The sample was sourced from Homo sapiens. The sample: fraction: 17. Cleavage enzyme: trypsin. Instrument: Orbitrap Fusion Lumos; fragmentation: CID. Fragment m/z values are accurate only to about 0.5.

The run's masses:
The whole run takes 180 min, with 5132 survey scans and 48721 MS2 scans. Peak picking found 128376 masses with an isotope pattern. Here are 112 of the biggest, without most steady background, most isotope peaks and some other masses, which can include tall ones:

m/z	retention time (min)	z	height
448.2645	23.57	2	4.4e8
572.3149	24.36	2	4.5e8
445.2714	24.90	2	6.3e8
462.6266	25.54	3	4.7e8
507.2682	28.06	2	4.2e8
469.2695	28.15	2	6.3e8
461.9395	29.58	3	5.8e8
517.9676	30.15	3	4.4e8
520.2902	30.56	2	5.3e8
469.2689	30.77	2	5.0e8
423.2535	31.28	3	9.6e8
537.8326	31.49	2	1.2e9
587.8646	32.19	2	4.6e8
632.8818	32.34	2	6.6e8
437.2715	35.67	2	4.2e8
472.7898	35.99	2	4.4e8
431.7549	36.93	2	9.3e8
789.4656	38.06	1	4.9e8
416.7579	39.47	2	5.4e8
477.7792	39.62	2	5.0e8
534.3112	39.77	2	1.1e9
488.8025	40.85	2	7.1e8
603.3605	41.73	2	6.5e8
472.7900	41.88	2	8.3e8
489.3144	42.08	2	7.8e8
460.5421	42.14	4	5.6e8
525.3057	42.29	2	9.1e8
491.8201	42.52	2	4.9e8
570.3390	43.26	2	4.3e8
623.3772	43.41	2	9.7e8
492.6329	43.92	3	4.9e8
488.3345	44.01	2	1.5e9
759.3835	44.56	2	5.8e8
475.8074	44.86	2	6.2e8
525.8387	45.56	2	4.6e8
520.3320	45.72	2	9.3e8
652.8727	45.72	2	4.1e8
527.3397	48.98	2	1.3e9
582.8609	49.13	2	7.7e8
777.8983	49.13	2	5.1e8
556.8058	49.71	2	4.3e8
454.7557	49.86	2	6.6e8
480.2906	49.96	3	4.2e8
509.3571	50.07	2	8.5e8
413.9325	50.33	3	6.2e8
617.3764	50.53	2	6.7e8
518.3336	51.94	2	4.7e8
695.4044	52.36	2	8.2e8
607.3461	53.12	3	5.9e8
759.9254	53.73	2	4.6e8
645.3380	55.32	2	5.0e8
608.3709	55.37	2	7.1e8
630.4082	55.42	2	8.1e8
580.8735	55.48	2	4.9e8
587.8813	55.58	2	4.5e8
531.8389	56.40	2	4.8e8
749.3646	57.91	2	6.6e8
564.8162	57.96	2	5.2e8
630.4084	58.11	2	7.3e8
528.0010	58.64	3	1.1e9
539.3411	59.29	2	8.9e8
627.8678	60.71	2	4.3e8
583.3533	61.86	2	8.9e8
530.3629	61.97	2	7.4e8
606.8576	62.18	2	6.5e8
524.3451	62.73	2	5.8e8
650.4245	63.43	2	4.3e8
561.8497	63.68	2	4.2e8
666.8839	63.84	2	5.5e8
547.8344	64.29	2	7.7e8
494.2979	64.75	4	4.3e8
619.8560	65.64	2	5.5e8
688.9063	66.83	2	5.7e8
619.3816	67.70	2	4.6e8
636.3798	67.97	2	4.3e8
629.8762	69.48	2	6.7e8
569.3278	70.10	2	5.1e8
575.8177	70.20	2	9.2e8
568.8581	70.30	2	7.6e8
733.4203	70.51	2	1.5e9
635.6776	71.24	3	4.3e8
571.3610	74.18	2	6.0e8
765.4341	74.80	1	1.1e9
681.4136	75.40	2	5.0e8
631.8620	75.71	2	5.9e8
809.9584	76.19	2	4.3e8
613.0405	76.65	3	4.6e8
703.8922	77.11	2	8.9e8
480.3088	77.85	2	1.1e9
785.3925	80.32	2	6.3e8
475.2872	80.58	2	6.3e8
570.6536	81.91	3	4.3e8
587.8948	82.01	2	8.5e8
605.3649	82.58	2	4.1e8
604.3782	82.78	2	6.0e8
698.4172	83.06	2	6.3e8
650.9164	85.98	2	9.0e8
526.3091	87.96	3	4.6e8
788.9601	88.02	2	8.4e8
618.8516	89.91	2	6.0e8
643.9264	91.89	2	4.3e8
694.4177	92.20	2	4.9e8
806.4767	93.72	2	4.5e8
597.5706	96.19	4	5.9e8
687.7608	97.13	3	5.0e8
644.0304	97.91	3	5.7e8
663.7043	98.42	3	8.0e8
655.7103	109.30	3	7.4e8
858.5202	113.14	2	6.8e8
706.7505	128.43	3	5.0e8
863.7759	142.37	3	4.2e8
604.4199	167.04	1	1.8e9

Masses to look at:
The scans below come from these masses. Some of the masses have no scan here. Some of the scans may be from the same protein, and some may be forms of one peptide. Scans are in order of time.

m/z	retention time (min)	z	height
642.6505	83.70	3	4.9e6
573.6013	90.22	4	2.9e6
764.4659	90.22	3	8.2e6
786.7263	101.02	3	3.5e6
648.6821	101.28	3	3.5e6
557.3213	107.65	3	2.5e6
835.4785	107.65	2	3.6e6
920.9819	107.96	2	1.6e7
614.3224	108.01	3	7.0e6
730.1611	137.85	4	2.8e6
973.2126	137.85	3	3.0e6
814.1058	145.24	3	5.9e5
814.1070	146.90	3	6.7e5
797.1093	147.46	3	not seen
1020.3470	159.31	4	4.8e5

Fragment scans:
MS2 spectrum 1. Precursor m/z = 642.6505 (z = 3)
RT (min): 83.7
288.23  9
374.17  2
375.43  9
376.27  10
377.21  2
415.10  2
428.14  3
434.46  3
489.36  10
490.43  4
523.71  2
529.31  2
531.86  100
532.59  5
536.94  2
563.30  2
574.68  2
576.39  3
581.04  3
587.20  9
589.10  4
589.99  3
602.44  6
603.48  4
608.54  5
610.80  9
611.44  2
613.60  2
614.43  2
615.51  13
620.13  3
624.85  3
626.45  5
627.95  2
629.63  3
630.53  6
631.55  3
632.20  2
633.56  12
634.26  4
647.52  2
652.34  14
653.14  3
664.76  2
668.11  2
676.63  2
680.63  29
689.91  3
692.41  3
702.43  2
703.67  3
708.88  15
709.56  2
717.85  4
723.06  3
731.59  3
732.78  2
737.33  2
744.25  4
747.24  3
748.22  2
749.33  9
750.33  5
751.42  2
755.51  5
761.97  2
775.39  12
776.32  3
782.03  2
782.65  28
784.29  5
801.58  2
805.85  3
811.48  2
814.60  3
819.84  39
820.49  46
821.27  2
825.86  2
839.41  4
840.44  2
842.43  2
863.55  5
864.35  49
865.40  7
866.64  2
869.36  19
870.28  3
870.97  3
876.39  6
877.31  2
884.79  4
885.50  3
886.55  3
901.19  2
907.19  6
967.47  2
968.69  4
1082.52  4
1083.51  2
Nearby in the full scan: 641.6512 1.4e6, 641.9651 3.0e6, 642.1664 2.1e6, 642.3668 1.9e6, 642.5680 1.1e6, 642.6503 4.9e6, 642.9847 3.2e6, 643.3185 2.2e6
Rank 1: [TMT6plex]-EGFGEDMRPFNELR - very high
Source protein: Protein TANC1 (TANC1, Q9C0D5)
Identified fragments:
| m/z | ion |
|---|---|
| 288.23 | y2 |
| 375.43 | b5++ |
| 489.36 | b7-H2O++ |
| 531.86 | y8++ |
| 749.33 | b5 |
| 750.33 | b5 M+1 |
| 775.39 | y6 |
| 776.32 | y6 M+1 |
| 819.84 | b12++ |
| 864.35 | b6 |
| 865.40 | b6 M+1 |

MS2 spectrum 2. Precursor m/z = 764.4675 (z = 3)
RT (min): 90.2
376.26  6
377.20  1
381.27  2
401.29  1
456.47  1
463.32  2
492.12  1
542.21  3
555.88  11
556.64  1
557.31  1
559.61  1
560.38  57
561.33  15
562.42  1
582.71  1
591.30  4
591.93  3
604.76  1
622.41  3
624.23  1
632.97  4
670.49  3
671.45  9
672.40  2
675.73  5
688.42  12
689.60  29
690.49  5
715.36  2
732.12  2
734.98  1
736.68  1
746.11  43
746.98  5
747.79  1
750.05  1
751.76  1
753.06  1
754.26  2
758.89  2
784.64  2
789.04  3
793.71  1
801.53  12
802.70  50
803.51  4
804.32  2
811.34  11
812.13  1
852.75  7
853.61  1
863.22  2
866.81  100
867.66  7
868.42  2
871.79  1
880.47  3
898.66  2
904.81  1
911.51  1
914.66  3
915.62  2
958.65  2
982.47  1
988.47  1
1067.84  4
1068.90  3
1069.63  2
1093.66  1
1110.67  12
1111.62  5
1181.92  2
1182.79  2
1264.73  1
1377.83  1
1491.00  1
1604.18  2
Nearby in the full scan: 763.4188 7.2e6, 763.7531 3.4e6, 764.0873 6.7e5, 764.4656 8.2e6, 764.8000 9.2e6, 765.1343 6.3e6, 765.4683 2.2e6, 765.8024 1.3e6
Rank 1: [TMT6plex]-SLREPVAQPGLLLQPSK[TMT6plex] - very high
Source protein: Protein TANC1 (TANC1, Q9C0D5)
Identified fragments:
| m/z | ion |
|---|---|
| 376.26 | y1 |
| 377.20 | y1 M+1 |
| 463.32 | y2 |
| 555.88 | b8++ |
| 560.38 | y3 |
| 561.33 | y3 M+1 |
| 591.30 | y9++ |
| 632.97 | b10++ |
| 670.49 | y4-H2O |
| 671.45 | y4-NH3 |
| 672.40 | y4-NH3 M+1 |
| 688.42 | y4 |
| 689.60 | b11++ |
| 715.36 | b4 |
| 746.11 | b12++ |
| 789.04 | y13++ |
| 801.53 | y5 |
| 802.70 | b13++ |
| 866.81 | b14++ |
| 914.66 | y6 |
| 915.62 | y6 M+1 |
| 1110.67 | b8 |
| 1111.62 | b8 M+1 |
| 1264.73 | b10 |
| 1377.83 | b11 |

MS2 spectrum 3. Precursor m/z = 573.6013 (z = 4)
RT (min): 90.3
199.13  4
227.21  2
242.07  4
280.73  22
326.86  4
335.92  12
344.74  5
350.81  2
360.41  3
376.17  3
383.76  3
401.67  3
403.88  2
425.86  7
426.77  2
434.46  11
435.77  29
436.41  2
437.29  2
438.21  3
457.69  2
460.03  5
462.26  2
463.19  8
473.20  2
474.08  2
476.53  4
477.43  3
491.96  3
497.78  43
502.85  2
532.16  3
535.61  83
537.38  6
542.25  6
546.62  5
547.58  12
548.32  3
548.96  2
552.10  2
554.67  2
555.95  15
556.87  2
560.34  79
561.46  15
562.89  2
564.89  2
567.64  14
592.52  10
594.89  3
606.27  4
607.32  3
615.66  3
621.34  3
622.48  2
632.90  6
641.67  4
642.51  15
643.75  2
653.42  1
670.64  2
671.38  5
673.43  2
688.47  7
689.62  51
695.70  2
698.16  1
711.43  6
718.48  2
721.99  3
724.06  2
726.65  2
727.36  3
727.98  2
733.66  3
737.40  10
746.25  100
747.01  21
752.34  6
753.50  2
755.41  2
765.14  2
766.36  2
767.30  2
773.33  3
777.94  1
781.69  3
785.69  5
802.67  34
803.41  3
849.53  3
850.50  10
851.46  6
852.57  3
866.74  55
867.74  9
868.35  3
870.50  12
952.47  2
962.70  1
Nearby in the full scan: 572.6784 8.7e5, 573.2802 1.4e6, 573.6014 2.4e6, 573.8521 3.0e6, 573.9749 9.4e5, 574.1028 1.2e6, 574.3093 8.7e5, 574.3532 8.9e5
The same neutral mass as scan 2, in a different charge state and at about the same time. Recurring here: scan 2's b11++, b12++, b13++, b14++, y1, y2, y3 and y4.
Rank 1: [TMT6plex]-SLREPVAQPGLLLQPSK[TMT6plex] - very high
Source protein: Protein TANC1 (TANC1, Q9C0D5)
Identified fragments:
| m/z | ion |
|---|---|
| 280.73 | y3++ |
| 376.17 | y1 |
| 463.19 | y2 |
| 555.95 | b8++ |
| 560.34 | y3 |
| 561.46 | y3 M+1 |
| 688.47 | y4 |
| 689.62 | b11++ |
| 737.40 | b12-NH3++ or b12-H2O++ |
| 746.25 | b12++ |
| 802.67 | b13++ |
| 866.74 | b14++ |

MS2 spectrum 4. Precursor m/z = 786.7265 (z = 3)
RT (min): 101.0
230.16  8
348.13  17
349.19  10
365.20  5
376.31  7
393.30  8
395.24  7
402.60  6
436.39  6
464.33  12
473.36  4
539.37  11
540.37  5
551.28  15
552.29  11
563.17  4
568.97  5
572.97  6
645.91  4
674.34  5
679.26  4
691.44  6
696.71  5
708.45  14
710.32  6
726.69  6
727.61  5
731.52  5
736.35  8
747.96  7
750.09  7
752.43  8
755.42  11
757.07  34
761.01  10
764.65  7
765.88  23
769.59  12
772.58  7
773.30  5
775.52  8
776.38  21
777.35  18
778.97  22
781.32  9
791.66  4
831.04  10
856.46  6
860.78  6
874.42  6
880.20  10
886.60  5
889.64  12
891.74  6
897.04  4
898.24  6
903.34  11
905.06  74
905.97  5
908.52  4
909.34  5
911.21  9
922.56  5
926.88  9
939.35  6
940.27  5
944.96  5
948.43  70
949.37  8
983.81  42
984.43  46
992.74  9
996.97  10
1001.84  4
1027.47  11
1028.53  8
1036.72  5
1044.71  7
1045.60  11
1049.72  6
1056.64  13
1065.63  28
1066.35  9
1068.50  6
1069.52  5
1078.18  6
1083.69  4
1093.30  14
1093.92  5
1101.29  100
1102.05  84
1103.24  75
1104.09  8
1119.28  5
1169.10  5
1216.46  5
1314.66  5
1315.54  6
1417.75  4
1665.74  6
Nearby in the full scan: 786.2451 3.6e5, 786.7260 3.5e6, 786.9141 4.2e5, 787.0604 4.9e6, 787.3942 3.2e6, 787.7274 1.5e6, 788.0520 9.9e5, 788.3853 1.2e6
Rank 1: [TMT6plex]-YASPEMC[Carbamidomethyl]FVFSDRYK[TMT6plex] - very high
Source protein: Adenylosuccinate lyase (ADSL, P30566)
Identified fragments:
| m/z | ion |
|---|---|
| 348.13 | y3++ |
| 365.20 | a1 |
| 376.31 | y1 |
| 393.30 | b1 |
| 436.39 | a2 |
| 464.33 | b2 |
| 539.37 | y2 |
| 551.28 | b3 |
| 645.91 | y8++ |
| 731.52 | b10++ |
| 765.88 | b11-H2O++ |
| 791.66 | y10++ |
| 908.52 | b6 |
| 948.43 | y13++ |
| 983.81 | y14++ |
| 1027.47 | y6-NH3 |
| 1028.53 | y6-NH3 M+1 |
| 1044.71 | y6 |
| 1068.50 | b7 |
| 1314.66 | b9 |

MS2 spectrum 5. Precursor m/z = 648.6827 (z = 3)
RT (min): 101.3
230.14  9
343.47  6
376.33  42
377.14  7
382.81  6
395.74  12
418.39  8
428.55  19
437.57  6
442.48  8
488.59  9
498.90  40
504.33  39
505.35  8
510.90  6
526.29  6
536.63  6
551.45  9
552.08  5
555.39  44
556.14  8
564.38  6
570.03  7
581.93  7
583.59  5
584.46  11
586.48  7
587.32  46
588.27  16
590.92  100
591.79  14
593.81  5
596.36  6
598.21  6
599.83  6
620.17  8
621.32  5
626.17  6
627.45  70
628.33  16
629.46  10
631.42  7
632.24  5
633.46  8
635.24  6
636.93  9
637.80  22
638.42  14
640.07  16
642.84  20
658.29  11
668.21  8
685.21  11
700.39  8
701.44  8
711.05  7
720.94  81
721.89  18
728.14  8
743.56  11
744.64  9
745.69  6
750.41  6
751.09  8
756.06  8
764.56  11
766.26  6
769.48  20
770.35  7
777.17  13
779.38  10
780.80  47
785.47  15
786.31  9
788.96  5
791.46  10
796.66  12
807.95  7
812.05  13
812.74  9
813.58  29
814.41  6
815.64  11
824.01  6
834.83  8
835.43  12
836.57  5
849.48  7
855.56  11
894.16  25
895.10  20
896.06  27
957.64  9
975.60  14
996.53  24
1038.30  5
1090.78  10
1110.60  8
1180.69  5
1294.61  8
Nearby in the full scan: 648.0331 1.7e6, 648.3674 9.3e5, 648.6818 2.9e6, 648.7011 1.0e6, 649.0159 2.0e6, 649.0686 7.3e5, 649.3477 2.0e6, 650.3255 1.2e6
Rank 1: [TMT6plex]-ESGC[Carbamidomethyl]SFVLALM[Oxidation]QK[TMT6plex] - very high
Source protein: Calpain-1 catalytic subunit (CAPN1, P07384)
Identified fragments:
| m/z | ion |
|---|---|
| 376.33 | y1 |
| 377.14 | y1 M+1 |
| 382.81 | y4++ |
| 498.90 | b7++ |
| 504.33 | y2 |
| 505.35 | y2 M+1 |
| 555.39 | b8++ |
| 590.92 | b9++ |
| 638.42 | b10-H2O++ |
| 642.84 | prec-H2O+++ |
| 720.94 | b11++ |
| 750.41 | b5 |
| 764.56 | y4 |
| 835.43 | y5 |
| 836.57 | y5 M+1 |
| 996.53 | b7 |
| 1180.69 | b9 |

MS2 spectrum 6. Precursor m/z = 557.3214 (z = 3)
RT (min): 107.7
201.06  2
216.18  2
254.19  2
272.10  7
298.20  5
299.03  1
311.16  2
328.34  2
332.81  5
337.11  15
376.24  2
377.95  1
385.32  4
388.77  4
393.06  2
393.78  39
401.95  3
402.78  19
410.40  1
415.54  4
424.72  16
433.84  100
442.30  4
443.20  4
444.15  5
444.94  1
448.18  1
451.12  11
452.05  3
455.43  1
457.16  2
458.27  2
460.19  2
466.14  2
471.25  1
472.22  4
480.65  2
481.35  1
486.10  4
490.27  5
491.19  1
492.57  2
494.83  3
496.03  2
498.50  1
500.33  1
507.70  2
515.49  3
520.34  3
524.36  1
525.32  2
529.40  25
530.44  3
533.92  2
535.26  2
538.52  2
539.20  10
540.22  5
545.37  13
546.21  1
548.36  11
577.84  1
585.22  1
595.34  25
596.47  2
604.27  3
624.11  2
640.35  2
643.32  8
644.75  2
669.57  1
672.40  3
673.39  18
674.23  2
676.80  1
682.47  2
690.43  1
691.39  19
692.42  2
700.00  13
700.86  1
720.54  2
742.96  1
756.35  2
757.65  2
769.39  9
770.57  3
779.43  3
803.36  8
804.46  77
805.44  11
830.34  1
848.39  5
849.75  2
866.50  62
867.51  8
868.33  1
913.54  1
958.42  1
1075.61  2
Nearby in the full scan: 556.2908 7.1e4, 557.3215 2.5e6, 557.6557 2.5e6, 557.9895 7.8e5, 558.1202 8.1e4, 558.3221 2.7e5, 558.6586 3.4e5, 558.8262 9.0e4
Rank 1: [TMT6plex]-GVSMSLPSSPLLPR - very high
Source protein: Protein TANC1 (TANC1, Q9C0D5)
Identified fragments:
| m/z | ion |
|---|---|
| 272.10 | y2 |
| 298.20 | y5++ |
| 402.78 | b6++ |
| 424.72 | y8-H2O++ |
| 433.84 | y8++ |
| 451.12 | b7++ |
| 490.27 | y9++ |
| 494.83 | b8++ |
| 529.40 | b9-H2O++ |
| 533.92 | y10++ |
| 595.34 | y5 |
| 596.47 | y5 M+1 |
| 604.27 | b4 |
| 673.39 | b5-H2O |
| 674.23 | b5-H2O M+1 |
| 682.47 | y6 |
| 691.39 | b5 |
| 700.00 | b12++ |
| 769.39 | y7 |
| 770.57 | y7 M+1 |
| 804.46 | b6 |
| 805.44 | b6 M+1 |
| 866.50 | y8 |
| 867.51 | y8 M+1 |

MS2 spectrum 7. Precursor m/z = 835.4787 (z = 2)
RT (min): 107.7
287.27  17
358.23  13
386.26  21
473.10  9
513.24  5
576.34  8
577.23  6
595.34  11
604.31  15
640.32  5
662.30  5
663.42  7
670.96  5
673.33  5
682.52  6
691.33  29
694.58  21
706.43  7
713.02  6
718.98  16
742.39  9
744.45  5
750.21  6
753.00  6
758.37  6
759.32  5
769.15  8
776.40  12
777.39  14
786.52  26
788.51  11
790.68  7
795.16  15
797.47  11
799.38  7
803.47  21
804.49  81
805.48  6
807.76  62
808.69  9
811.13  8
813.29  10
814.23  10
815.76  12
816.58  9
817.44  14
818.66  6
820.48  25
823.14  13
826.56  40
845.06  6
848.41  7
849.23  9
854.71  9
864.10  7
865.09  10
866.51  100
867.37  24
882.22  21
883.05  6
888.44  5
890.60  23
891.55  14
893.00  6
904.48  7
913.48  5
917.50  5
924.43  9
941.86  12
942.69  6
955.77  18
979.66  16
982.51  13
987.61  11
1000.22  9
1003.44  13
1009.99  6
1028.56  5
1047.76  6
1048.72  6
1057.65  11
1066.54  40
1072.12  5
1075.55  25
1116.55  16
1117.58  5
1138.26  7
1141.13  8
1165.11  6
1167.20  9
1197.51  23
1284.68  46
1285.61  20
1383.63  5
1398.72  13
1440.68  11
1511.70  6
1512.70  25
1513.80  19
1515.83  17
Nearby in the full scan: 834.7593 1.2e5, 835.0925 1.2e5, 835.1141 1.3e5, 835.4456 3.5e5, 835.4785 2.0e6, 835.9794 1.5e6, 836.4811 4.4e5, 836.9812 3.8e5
Same neutral mass as scan 6, in a different charge state and at about the same time. The peaks in common include that scan's b4, b5, b6, y5, y6 and y8.
Rank 1: [TMT6plex]-GVSMSLPSSPLLPR - very high
Source protein: Protein TANC1 (TANC1, Q9C0D5)
Identified fragments:
| m/z | ion |
|---|---|
| 287.27 | b1 |
| 358.23 | a2 |
| 386.26 | b2 |
| 473.10 | b3 |
| 576.34 | a4 |
| 595.34 | y5 |
| 604.31 | b4 |
| 663.42 | a5 |
| 673.33 | b5-H2O |
| 682.52 | y6 |
| 691.33 | b5 |
| 776.40 | a6 |
| 786.52 | b6-H2O |
| 804.49 | b6 |
| 805.48 | b6 M+1 |
| 826.56 | prec-H2O++ |
| 848.41 | y8-H2O |
| 866.51 | y8 |
| 867.37 | y8 M+1 |
| 979.66 | y9 |
| 1048.72 | y10-H2O |
| 1057.65 | b9-H2O |
| 1066.54 | y10 |
| 1075.55 | b9 |
| 1197.51 | y11 |
| 1284.68 | y12 |
| 1383.63 | y13 |
| 1398.72 | b12 |

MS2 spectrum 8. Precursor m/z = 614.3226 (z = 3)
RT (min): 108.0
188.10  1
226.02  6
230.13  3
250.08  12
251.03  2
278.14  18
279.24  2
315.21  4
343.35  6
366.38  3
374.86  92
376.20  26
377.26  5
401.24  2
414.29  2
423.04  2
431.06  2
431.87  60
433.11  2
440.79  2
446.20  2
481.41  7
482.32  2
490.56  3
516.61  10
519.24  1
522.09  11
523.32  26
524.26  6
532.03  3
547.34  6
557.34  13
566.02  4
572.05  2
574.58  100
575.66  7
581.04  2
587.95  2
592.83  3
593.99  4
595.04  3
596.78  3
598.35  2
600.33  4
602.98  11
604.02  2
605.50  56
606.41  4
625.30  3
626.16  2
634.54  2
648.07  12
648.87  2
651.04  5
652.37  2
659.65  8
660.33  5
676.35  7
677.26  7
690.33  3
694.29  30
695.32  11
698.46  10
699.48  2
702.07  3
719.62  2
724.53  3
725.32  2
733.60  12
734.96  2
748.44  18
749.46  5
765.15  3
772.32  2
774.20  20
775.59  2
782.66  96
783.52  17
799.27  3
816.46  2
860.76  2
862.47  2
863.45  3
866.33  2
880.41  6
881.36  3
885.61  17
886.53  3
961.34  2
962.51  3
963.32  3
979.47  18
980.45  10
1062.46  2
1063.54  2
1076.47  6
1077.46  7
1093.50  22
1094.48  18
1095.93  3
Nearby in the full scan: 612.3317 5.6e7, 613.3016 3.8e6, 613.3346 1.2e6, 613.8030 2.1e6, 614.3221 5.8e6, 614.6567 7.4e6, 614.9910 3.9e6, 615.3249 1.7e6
Rank 1: NYPATFWVNPQFK[TMT6plex] - very high
Source protein: Calpain-1 catalytic subunit (CAPN1, P07384)
Identified fragments:
| m/z | ion |
|---|---|
| 250.08 | a2 |
| 278.14 | b2 |
| 374.86 | y4++ |
| 376.20 | y1 |
| 377.26 | y1 M+1 |
| 431.87 | b7-H2O++ or y5++ |
| 446.20 | b4 |
| 523.32 | y2 |
| 524.26 | y2 M+1 |
| 574.58 | y7++ |
| 648.07 | y8++ |
| 694.29 | b6 |
| 695.32 | b6 M+1 |
| 698.46 | y9++ |
| 733.60 | b12++ |
| 748.44 | y4 |
| 749.46 | y4 M+1 |
| 782.66 | y11++ |
| 862.47 | y5 |
| 880.41 | b7 |
| 881.36 | b7 M+1 |
| 979.47 | b8 |
| 980.45 | b8 M+1 |
| 1076.47 | b9-NH3 |
| 1093.50 | b9 |
| 1094.48 | b9 M+1 |

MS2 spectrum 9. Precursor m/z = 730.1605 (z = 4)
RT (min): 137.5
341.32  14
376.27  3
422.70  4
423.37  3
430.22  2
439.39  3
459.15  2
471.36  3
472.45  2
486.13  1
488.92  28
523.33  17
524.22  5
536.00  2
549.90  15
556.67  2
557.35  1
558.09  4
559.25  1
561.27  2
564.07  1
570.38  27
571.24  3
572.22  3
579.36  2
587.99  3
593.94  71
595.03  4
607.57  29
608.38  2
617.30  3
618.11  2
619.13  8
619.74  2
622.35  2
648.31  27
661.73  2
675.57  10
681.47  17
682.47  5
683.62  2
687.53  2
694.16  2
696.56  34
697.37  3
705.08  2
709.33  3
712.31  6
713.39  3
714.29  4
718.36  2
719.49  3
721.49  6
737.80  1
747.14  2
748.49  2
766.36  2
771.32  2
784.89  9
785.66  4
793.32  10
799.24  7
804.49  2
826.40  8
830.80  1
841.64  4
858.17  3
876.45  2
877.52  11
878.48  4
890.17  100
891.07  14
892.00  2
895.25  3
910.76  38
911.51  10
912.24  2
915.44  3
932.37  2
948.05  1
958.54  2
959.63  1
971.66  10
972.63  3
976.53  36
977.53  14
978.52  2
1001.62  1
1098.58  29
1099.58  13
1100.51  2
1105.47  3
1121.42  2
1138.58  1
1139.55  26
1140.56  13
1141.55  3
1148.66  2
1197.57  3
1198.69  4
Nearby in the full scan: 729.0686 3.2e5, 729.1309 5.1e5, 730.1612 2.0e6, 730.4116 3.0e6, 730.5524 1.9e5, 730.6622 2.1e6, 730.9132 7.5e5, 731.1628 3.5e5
Rank 1: [TMT6plex]-FLEEEVYPLLK[TMT6plex]PYESVM[Oxidation]K[TMT6plex] - very high
Source protein: Adenylosuccinate lyase (ADSL, P30566)
Identified fragments:
| m/z | ion |
|---|---|
| 376.27 | y1 |
| 488.92 | b6++ |
| 523.33 | y2 |
| 524.22 | y2 M+1 |
| 549.90 | y7++ |
| 570.38 | b7++ |
| 593.94 | y11+++ |
| 648.31 | y12+++ |
| 675.57 | b9++ |
| 681.47 | y13+++ |
| 709.33 | y4 |
| 784.89 | y9++ |
| 841.64 | y10++ |
| 877.52 | b5 |
| 878.48 | b5 M+1 |
| 890.17 | y11++ |
| 910.76 | b11++ |
| 971.66 | y12++ |
| 976.53 | b6 |
| 977.53 | b6 M+1 |
| 1098.58 | y7 |
| 1099.58 | y7 M+1 |
| 1139.55 | b7 |
| 1140.56 | b7 M+1 |
| 1148.66 | b15++ |

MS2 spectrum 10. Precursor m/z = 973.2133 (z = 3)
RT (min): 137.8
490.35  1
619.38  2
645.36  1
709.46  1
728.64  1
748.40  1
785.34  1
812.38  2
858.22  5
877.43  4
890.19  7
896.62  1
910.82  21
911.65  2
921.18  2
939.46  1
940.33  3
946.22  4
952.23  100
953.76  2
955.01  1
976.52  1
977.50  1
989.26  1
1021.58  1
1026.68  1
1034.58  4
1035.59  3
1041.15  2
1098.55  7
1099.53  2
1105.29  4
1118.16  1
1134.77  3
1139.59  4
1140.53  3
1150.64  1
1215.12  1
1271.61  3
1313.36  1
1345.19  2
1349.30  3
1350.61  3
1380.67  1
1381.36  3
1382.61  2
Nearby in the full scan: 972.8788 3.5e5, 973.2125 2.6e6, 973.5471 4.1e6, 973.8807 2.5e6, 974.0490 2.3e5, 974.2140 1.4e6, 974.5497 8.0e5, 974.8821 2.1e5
Same neutral mass as scan 9, in a different charge state and at about the same time. The peaks in common include that scan's b5, b7, b11++, y7 and y11++.
Rank 1: [TMT6plex]-FLEEEVYPLLK[TMT6plex]PYESVM[Oxidation]K[TMT6plex] - very high
Source protein: Adenylosuccinate lyase (ADSL, P30566)
Identified fragments:
| m/z | ion |
|---|---|
| 877.43 | b5 |
| 890.19 | y11++ |
| 910.82 | b11++ |
| 1098.55 | y7 |
| 1099.53 | y7 M+1 |
| 1105.29 | b14++ |
| 1139.59 | b7 |
| 1140.53 | b7 M+1 |

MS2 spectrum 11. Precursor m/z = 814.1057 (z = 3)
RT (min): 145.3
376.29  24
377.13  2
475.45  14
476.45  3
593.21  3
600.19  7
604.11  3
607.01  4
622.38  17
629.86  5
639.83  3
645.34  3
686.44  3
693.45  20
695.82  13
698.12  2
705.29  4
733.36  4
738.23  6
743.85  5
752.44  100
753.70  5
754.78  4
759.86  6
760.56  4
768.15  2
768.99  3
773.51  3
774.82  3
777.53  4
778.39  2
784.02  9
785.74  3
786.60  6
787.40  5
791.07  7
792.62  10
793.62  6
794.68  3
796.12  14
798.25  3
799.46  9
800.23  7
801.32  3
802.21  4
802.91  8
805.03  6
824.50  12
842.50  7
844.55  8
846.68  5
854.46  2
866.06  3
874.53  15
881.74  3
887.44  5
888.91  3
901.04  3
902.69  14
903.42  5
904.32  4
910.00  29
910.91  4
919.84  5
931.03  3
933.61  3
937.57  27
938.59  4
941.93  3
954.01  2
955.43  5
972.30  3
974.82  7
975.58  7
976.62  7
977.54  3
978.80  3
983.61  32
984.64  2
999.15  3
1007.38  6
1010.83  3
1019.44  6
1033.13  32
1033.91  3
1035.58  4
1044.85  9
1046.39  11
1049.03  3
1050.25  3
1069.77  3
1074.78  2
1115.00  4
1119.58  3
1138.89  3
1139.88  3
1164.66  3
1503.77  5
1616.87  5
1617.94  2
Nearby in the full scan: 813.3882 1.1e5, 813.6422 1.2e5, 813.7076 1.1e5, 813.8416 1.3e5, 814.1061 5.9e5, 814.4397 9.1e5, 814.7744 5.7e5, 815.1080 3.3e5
Rank 1: [TMT6plex]-QELPFMATENIIMAM[Oxidation]VK[TMT6plex] - very high
Source protein: Adenylosuccinate lyase (ADSL, P30566)
Identified fragments:
| m/z | ion |
|---|---|
| 376.29 | y1 |
| 377.13 | y1 M+1 |
| 475.45 | y2 |
| 476.45 | y2 M+1 |
| 622.38 | y3 |
| 693.45 | y4 |
| 695.82 | b10++ |
| 752.44 | b11++ |
| 824.50 | y5 |
| 844.55 | b5 |
| 874.53 | b13++ |
| 910.00 | b14++ |
| 937.57 | y6 |
| 938.59 | y6 M+1 |
| 975.58 | b6 |
| 983.61 | b15++ |
| 1033.13 | b16++ |
| 1164.66 | y8 |
| 1503.77 | b11 |
| 1616.87 | b12 |
| 1617.94 | b12 M+1 |

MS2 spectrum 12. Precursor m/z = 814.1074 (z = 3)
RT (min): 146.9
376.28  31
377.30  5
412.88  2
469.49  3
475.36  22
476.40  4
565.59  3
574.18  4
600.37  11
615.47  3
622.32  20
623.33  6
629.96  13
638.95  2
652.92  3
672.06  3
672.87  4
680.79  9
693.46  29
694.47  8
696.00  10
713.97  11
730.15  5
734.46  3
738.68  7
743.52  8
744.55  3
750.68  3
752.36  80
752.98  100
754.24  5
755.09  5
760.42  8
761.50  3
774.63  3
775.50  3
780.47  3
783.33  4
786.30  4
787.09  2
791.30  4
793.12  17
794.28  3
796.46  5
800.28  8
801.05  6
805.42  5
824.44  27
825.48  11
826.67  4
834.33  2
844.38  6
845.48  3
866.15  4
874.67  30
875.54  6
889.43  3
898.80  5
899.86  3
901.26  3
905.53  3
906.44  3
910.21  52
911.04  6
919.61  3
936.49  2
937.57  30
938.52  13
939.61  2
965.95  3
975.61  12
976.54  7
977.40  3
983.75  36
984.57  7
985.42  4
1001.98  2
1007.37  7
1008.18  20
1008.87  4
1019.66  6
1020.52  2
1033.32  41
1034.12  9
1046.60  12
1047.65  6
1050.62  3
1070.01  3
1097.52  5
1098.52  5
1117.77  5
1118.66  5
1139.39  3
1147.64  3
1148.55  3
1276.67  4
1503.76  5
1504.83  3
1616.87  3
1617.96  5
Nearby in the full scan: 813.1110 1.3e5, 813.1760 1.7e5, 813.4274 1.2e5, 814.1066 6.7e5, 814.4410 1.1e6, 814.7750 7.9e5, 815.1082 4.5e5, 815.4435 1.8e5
The same precursor as scan 11, but 2 min later. Recurring here: that scan's b15++, b16++, y1, y2, y3, y4, y5 and y6.
Rank 1: [TMT6plex]-QELPFMATENIIMAM[Oxidation]VK[TMT6plex] - very high
Source protein: Adenylosuccinate lyase (ADSL, P30566)
Identified fragments:
| m/z | ion |
|---|---|
| 376.28 | y1 |
| 377.30 | y1 M+1 |
| 475.36 | y2 |
| 476.40 | y2 M+1 |
| 600.37 | b3 |
| 622.32 | y3 |
| 623.33 | y3 M+1 |
| 629.96 | b9-H2O++ |
| 693.46 | y4 |
| 694.47 | y4 M+1 |
| 696.00 | b10++ |
| 752.36 | b11++ |
| 824.44 | y5 |
| 825.48 | y5 M+1 |
| 874.67 | b13++ |
| 910.21 | b14++ |
| 937.57 | y6 |
| 938.52 | y6 M+1 |
| 975.61 | b6 |
| 976.54 | b6 M+1 |
| 983.75 | b15++ |
| 1033.32 | b16++ |
| 1046.60 | b7 |
| 1047.65 | b7 M+1 |
| 1050.62 | y7 |
| 1147.64 | b8 |
| 1276.67 | b9 |
| 1503.76 | b11 |
| 1504.83 | b11 M+1 |
| 1616.87 | b12 |

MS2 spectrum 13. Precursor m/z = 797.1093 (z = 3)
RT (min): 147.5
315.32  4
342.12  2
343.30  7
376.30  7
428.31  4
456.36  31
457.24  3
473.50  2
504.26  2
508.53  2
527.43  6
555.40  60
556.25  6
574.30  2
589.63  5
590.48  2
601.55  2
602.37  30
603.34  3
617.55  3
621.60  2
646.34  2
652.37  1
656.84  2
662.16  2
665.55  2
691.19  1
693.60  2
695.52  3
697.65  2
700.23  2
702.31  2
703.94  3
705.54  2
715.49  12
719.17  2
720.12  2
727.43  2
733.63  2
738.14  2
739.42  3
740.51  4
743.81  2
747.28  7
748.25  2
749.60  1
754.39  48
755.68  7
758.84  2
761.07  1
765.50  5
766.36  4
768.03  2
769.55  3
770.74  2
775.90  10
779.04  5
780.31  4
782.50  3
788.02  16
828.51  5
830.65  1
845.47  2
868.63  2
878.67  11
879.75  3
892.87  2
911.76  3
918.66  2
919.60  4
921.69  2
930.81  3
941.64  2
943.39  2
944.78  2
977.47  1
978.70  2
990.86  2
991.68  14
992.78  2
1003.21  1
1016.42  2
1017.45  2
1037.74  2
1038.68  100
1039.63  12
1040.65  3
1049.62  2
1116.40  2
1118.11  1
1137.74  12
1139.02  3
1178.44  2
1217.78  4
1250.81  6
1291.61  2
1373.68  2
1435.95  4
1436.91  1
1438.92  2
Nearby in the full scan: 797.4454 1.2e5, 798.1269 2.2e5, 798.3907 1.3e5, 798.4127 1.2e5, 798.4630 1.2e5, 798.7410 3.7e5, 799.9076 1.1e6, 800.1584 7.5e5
Rank 1: [TMT6plex]-TAAFIWPMLIHIM[Oxidation]DQK[TMT6plex] - high
Source protein: ATP-dependent RNA helicase DDX42 (DDX42, Q86XP3)
Identified fragments:
| m/z | ion |
|---|---|
| 376.30 | y1 |
| 602.37 | b4-H2O or y3-NH3 |
| 715.49 | b5-H2O |
| 919.60 | b6 |

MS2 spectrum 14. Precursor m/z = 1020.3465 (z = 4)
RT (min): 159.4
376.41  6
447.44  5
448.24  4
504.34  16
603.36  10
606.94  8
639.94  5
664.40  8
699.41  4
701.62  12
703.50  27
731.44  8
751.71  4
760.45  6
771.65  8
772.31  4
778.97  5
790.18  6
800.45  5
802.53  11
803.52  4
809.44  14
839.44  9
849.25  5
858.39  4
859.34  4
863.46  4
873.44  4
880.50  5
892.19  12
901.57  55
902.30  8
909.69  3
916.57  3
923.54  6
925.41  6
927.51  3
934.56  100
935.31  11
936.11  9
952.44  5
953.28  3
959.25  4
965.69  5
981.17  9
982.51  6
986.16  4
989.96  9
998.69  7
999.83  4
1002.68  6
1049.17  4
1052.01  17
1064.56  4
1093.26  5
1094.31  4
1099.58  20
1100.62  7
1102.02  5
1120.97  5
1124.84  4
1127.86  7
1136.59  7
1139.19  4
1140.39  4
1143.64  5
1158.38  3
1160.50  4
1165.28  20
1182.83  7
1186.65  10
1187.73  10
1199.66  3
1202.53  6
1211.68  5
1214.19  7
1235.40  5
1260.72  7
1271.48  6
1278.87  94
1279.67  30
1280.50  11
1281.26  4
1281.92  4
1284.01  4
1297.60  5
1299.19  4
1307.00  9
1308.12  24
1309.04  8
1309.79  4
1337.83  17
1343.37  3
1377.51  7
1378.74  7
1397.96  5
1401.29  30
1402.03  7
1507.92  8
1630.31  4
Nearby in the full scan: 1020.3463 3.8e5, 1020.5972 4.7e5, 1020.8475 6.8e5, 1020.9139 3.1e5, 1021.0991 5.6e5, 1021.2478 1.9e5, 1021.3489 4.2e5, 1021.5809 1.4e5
Rank 1: [TMT6plex]-FAPYK[TMT6plex]PQDILLK[TMT6plex]PLLFEVPSITTDSVFVGR - very high
Source protein: Protein TANC1 (TANC1, Q9C0D5)
Identified fragments:
| m/z | ion |
|---|---|
| 664.40 | y6 |
| 703.50 | b8++ |
| 809.44 | b15+++ |
| 863.46 | y8-NH3 |
| 880.50 | y8 |
| 892.19 | y22+++ |
| 901.57 | b17+++ |
| 934.56 | b18+++ |
| 1052.01 | b12++ |
| 1260.72 | y12-H2O |
| 1278.87 | y12 |
| 1401.29 | b18++ |

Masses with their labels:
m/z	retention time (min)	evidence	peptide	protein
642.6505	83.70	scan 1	[TMT6plex]-EGFGEDMRPFNELR	TANC1
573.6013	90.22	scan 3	[TMT6plex]-SLREPVAQPGLLLQPSK[TMT6plex]	TANC1
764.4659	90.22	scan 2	[TMT6plex]-SLREPVAQPGLLLQPSK[TMT6plex]	TANC1
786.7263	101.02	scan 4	[TMT6plex]-YASPEMC[Carbamidomethyl]FVFSDRYK[TMT6plex]	ADSL
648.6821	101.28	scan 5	[TMT6plex]-ESGC[Carbamidomethyl]SFVLALM[Oxidation]QK[TMT6plex]	CAPN1
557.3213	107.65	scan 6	[TMT6plex]-GVSMSLPSSPLLPR	TANC1
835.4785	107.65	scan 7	[TMT6plex]-GVSMSLPSSPLLPR	TANC1
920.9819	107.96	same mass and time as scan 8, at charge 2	NYPATFWVNPQFK[TMT6plex]	CAPN1
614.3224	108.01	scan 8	NYPATFWVNPQFK[TMT6plex]	CAPN1
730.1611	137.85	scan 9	[TMT6plex]-FLEEEVYPLLK[TMT6plex]PYESVM[Oxidation]K[TMT6plex]	ADSL
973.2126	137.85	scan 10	[TMT6plex]-FLEEEVYPLLK[TMT6plex]PYESVM[Oxidation]K[TMT6plex]	ADSL
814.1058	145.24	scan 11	[TMT6plex]-QELPFMATENIIMAM[Oxidation]VK[TMT6plex]	ADSL
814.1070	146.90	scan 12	[TMT6plex]-QELPFMATENIIMAM[Oxidation]VK[TMT6plex]	ADSL
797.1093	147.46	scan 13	[TMT6plex]-TAAFIWPMLIHIM[Oxidation]DQK[TMT6plex]	DDX42
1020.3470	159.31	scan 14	[TMT6plex]-FAPYK[TMT6plex]PQDILLK[TMT6plex]PLLFEVPSITTDSVFVGR	TANC1

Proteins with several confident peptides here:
- Scans 1, 2, 3, 6, 7 and 14: 4 peptides of Protein TANC1 (TANC1, Q9C0D5). These scans cover residues 59-72, 359-388, 1322-1335 and 1513-1529 of its 1861 residues.
- Scans 4, 9, 10, 11 and 12: 3 peptides of Adenylosuccinate lyase (ADSL, P30566). These scans cover residues 21-35, 375-391 and 460-477 of its 484 residues.
- Scans 5 and 8: 2 peptides of Calpain-1 catalytic subunit (CAPN1, P07384). These scans cover residues 386-398 and 414-426 of its 714 residues.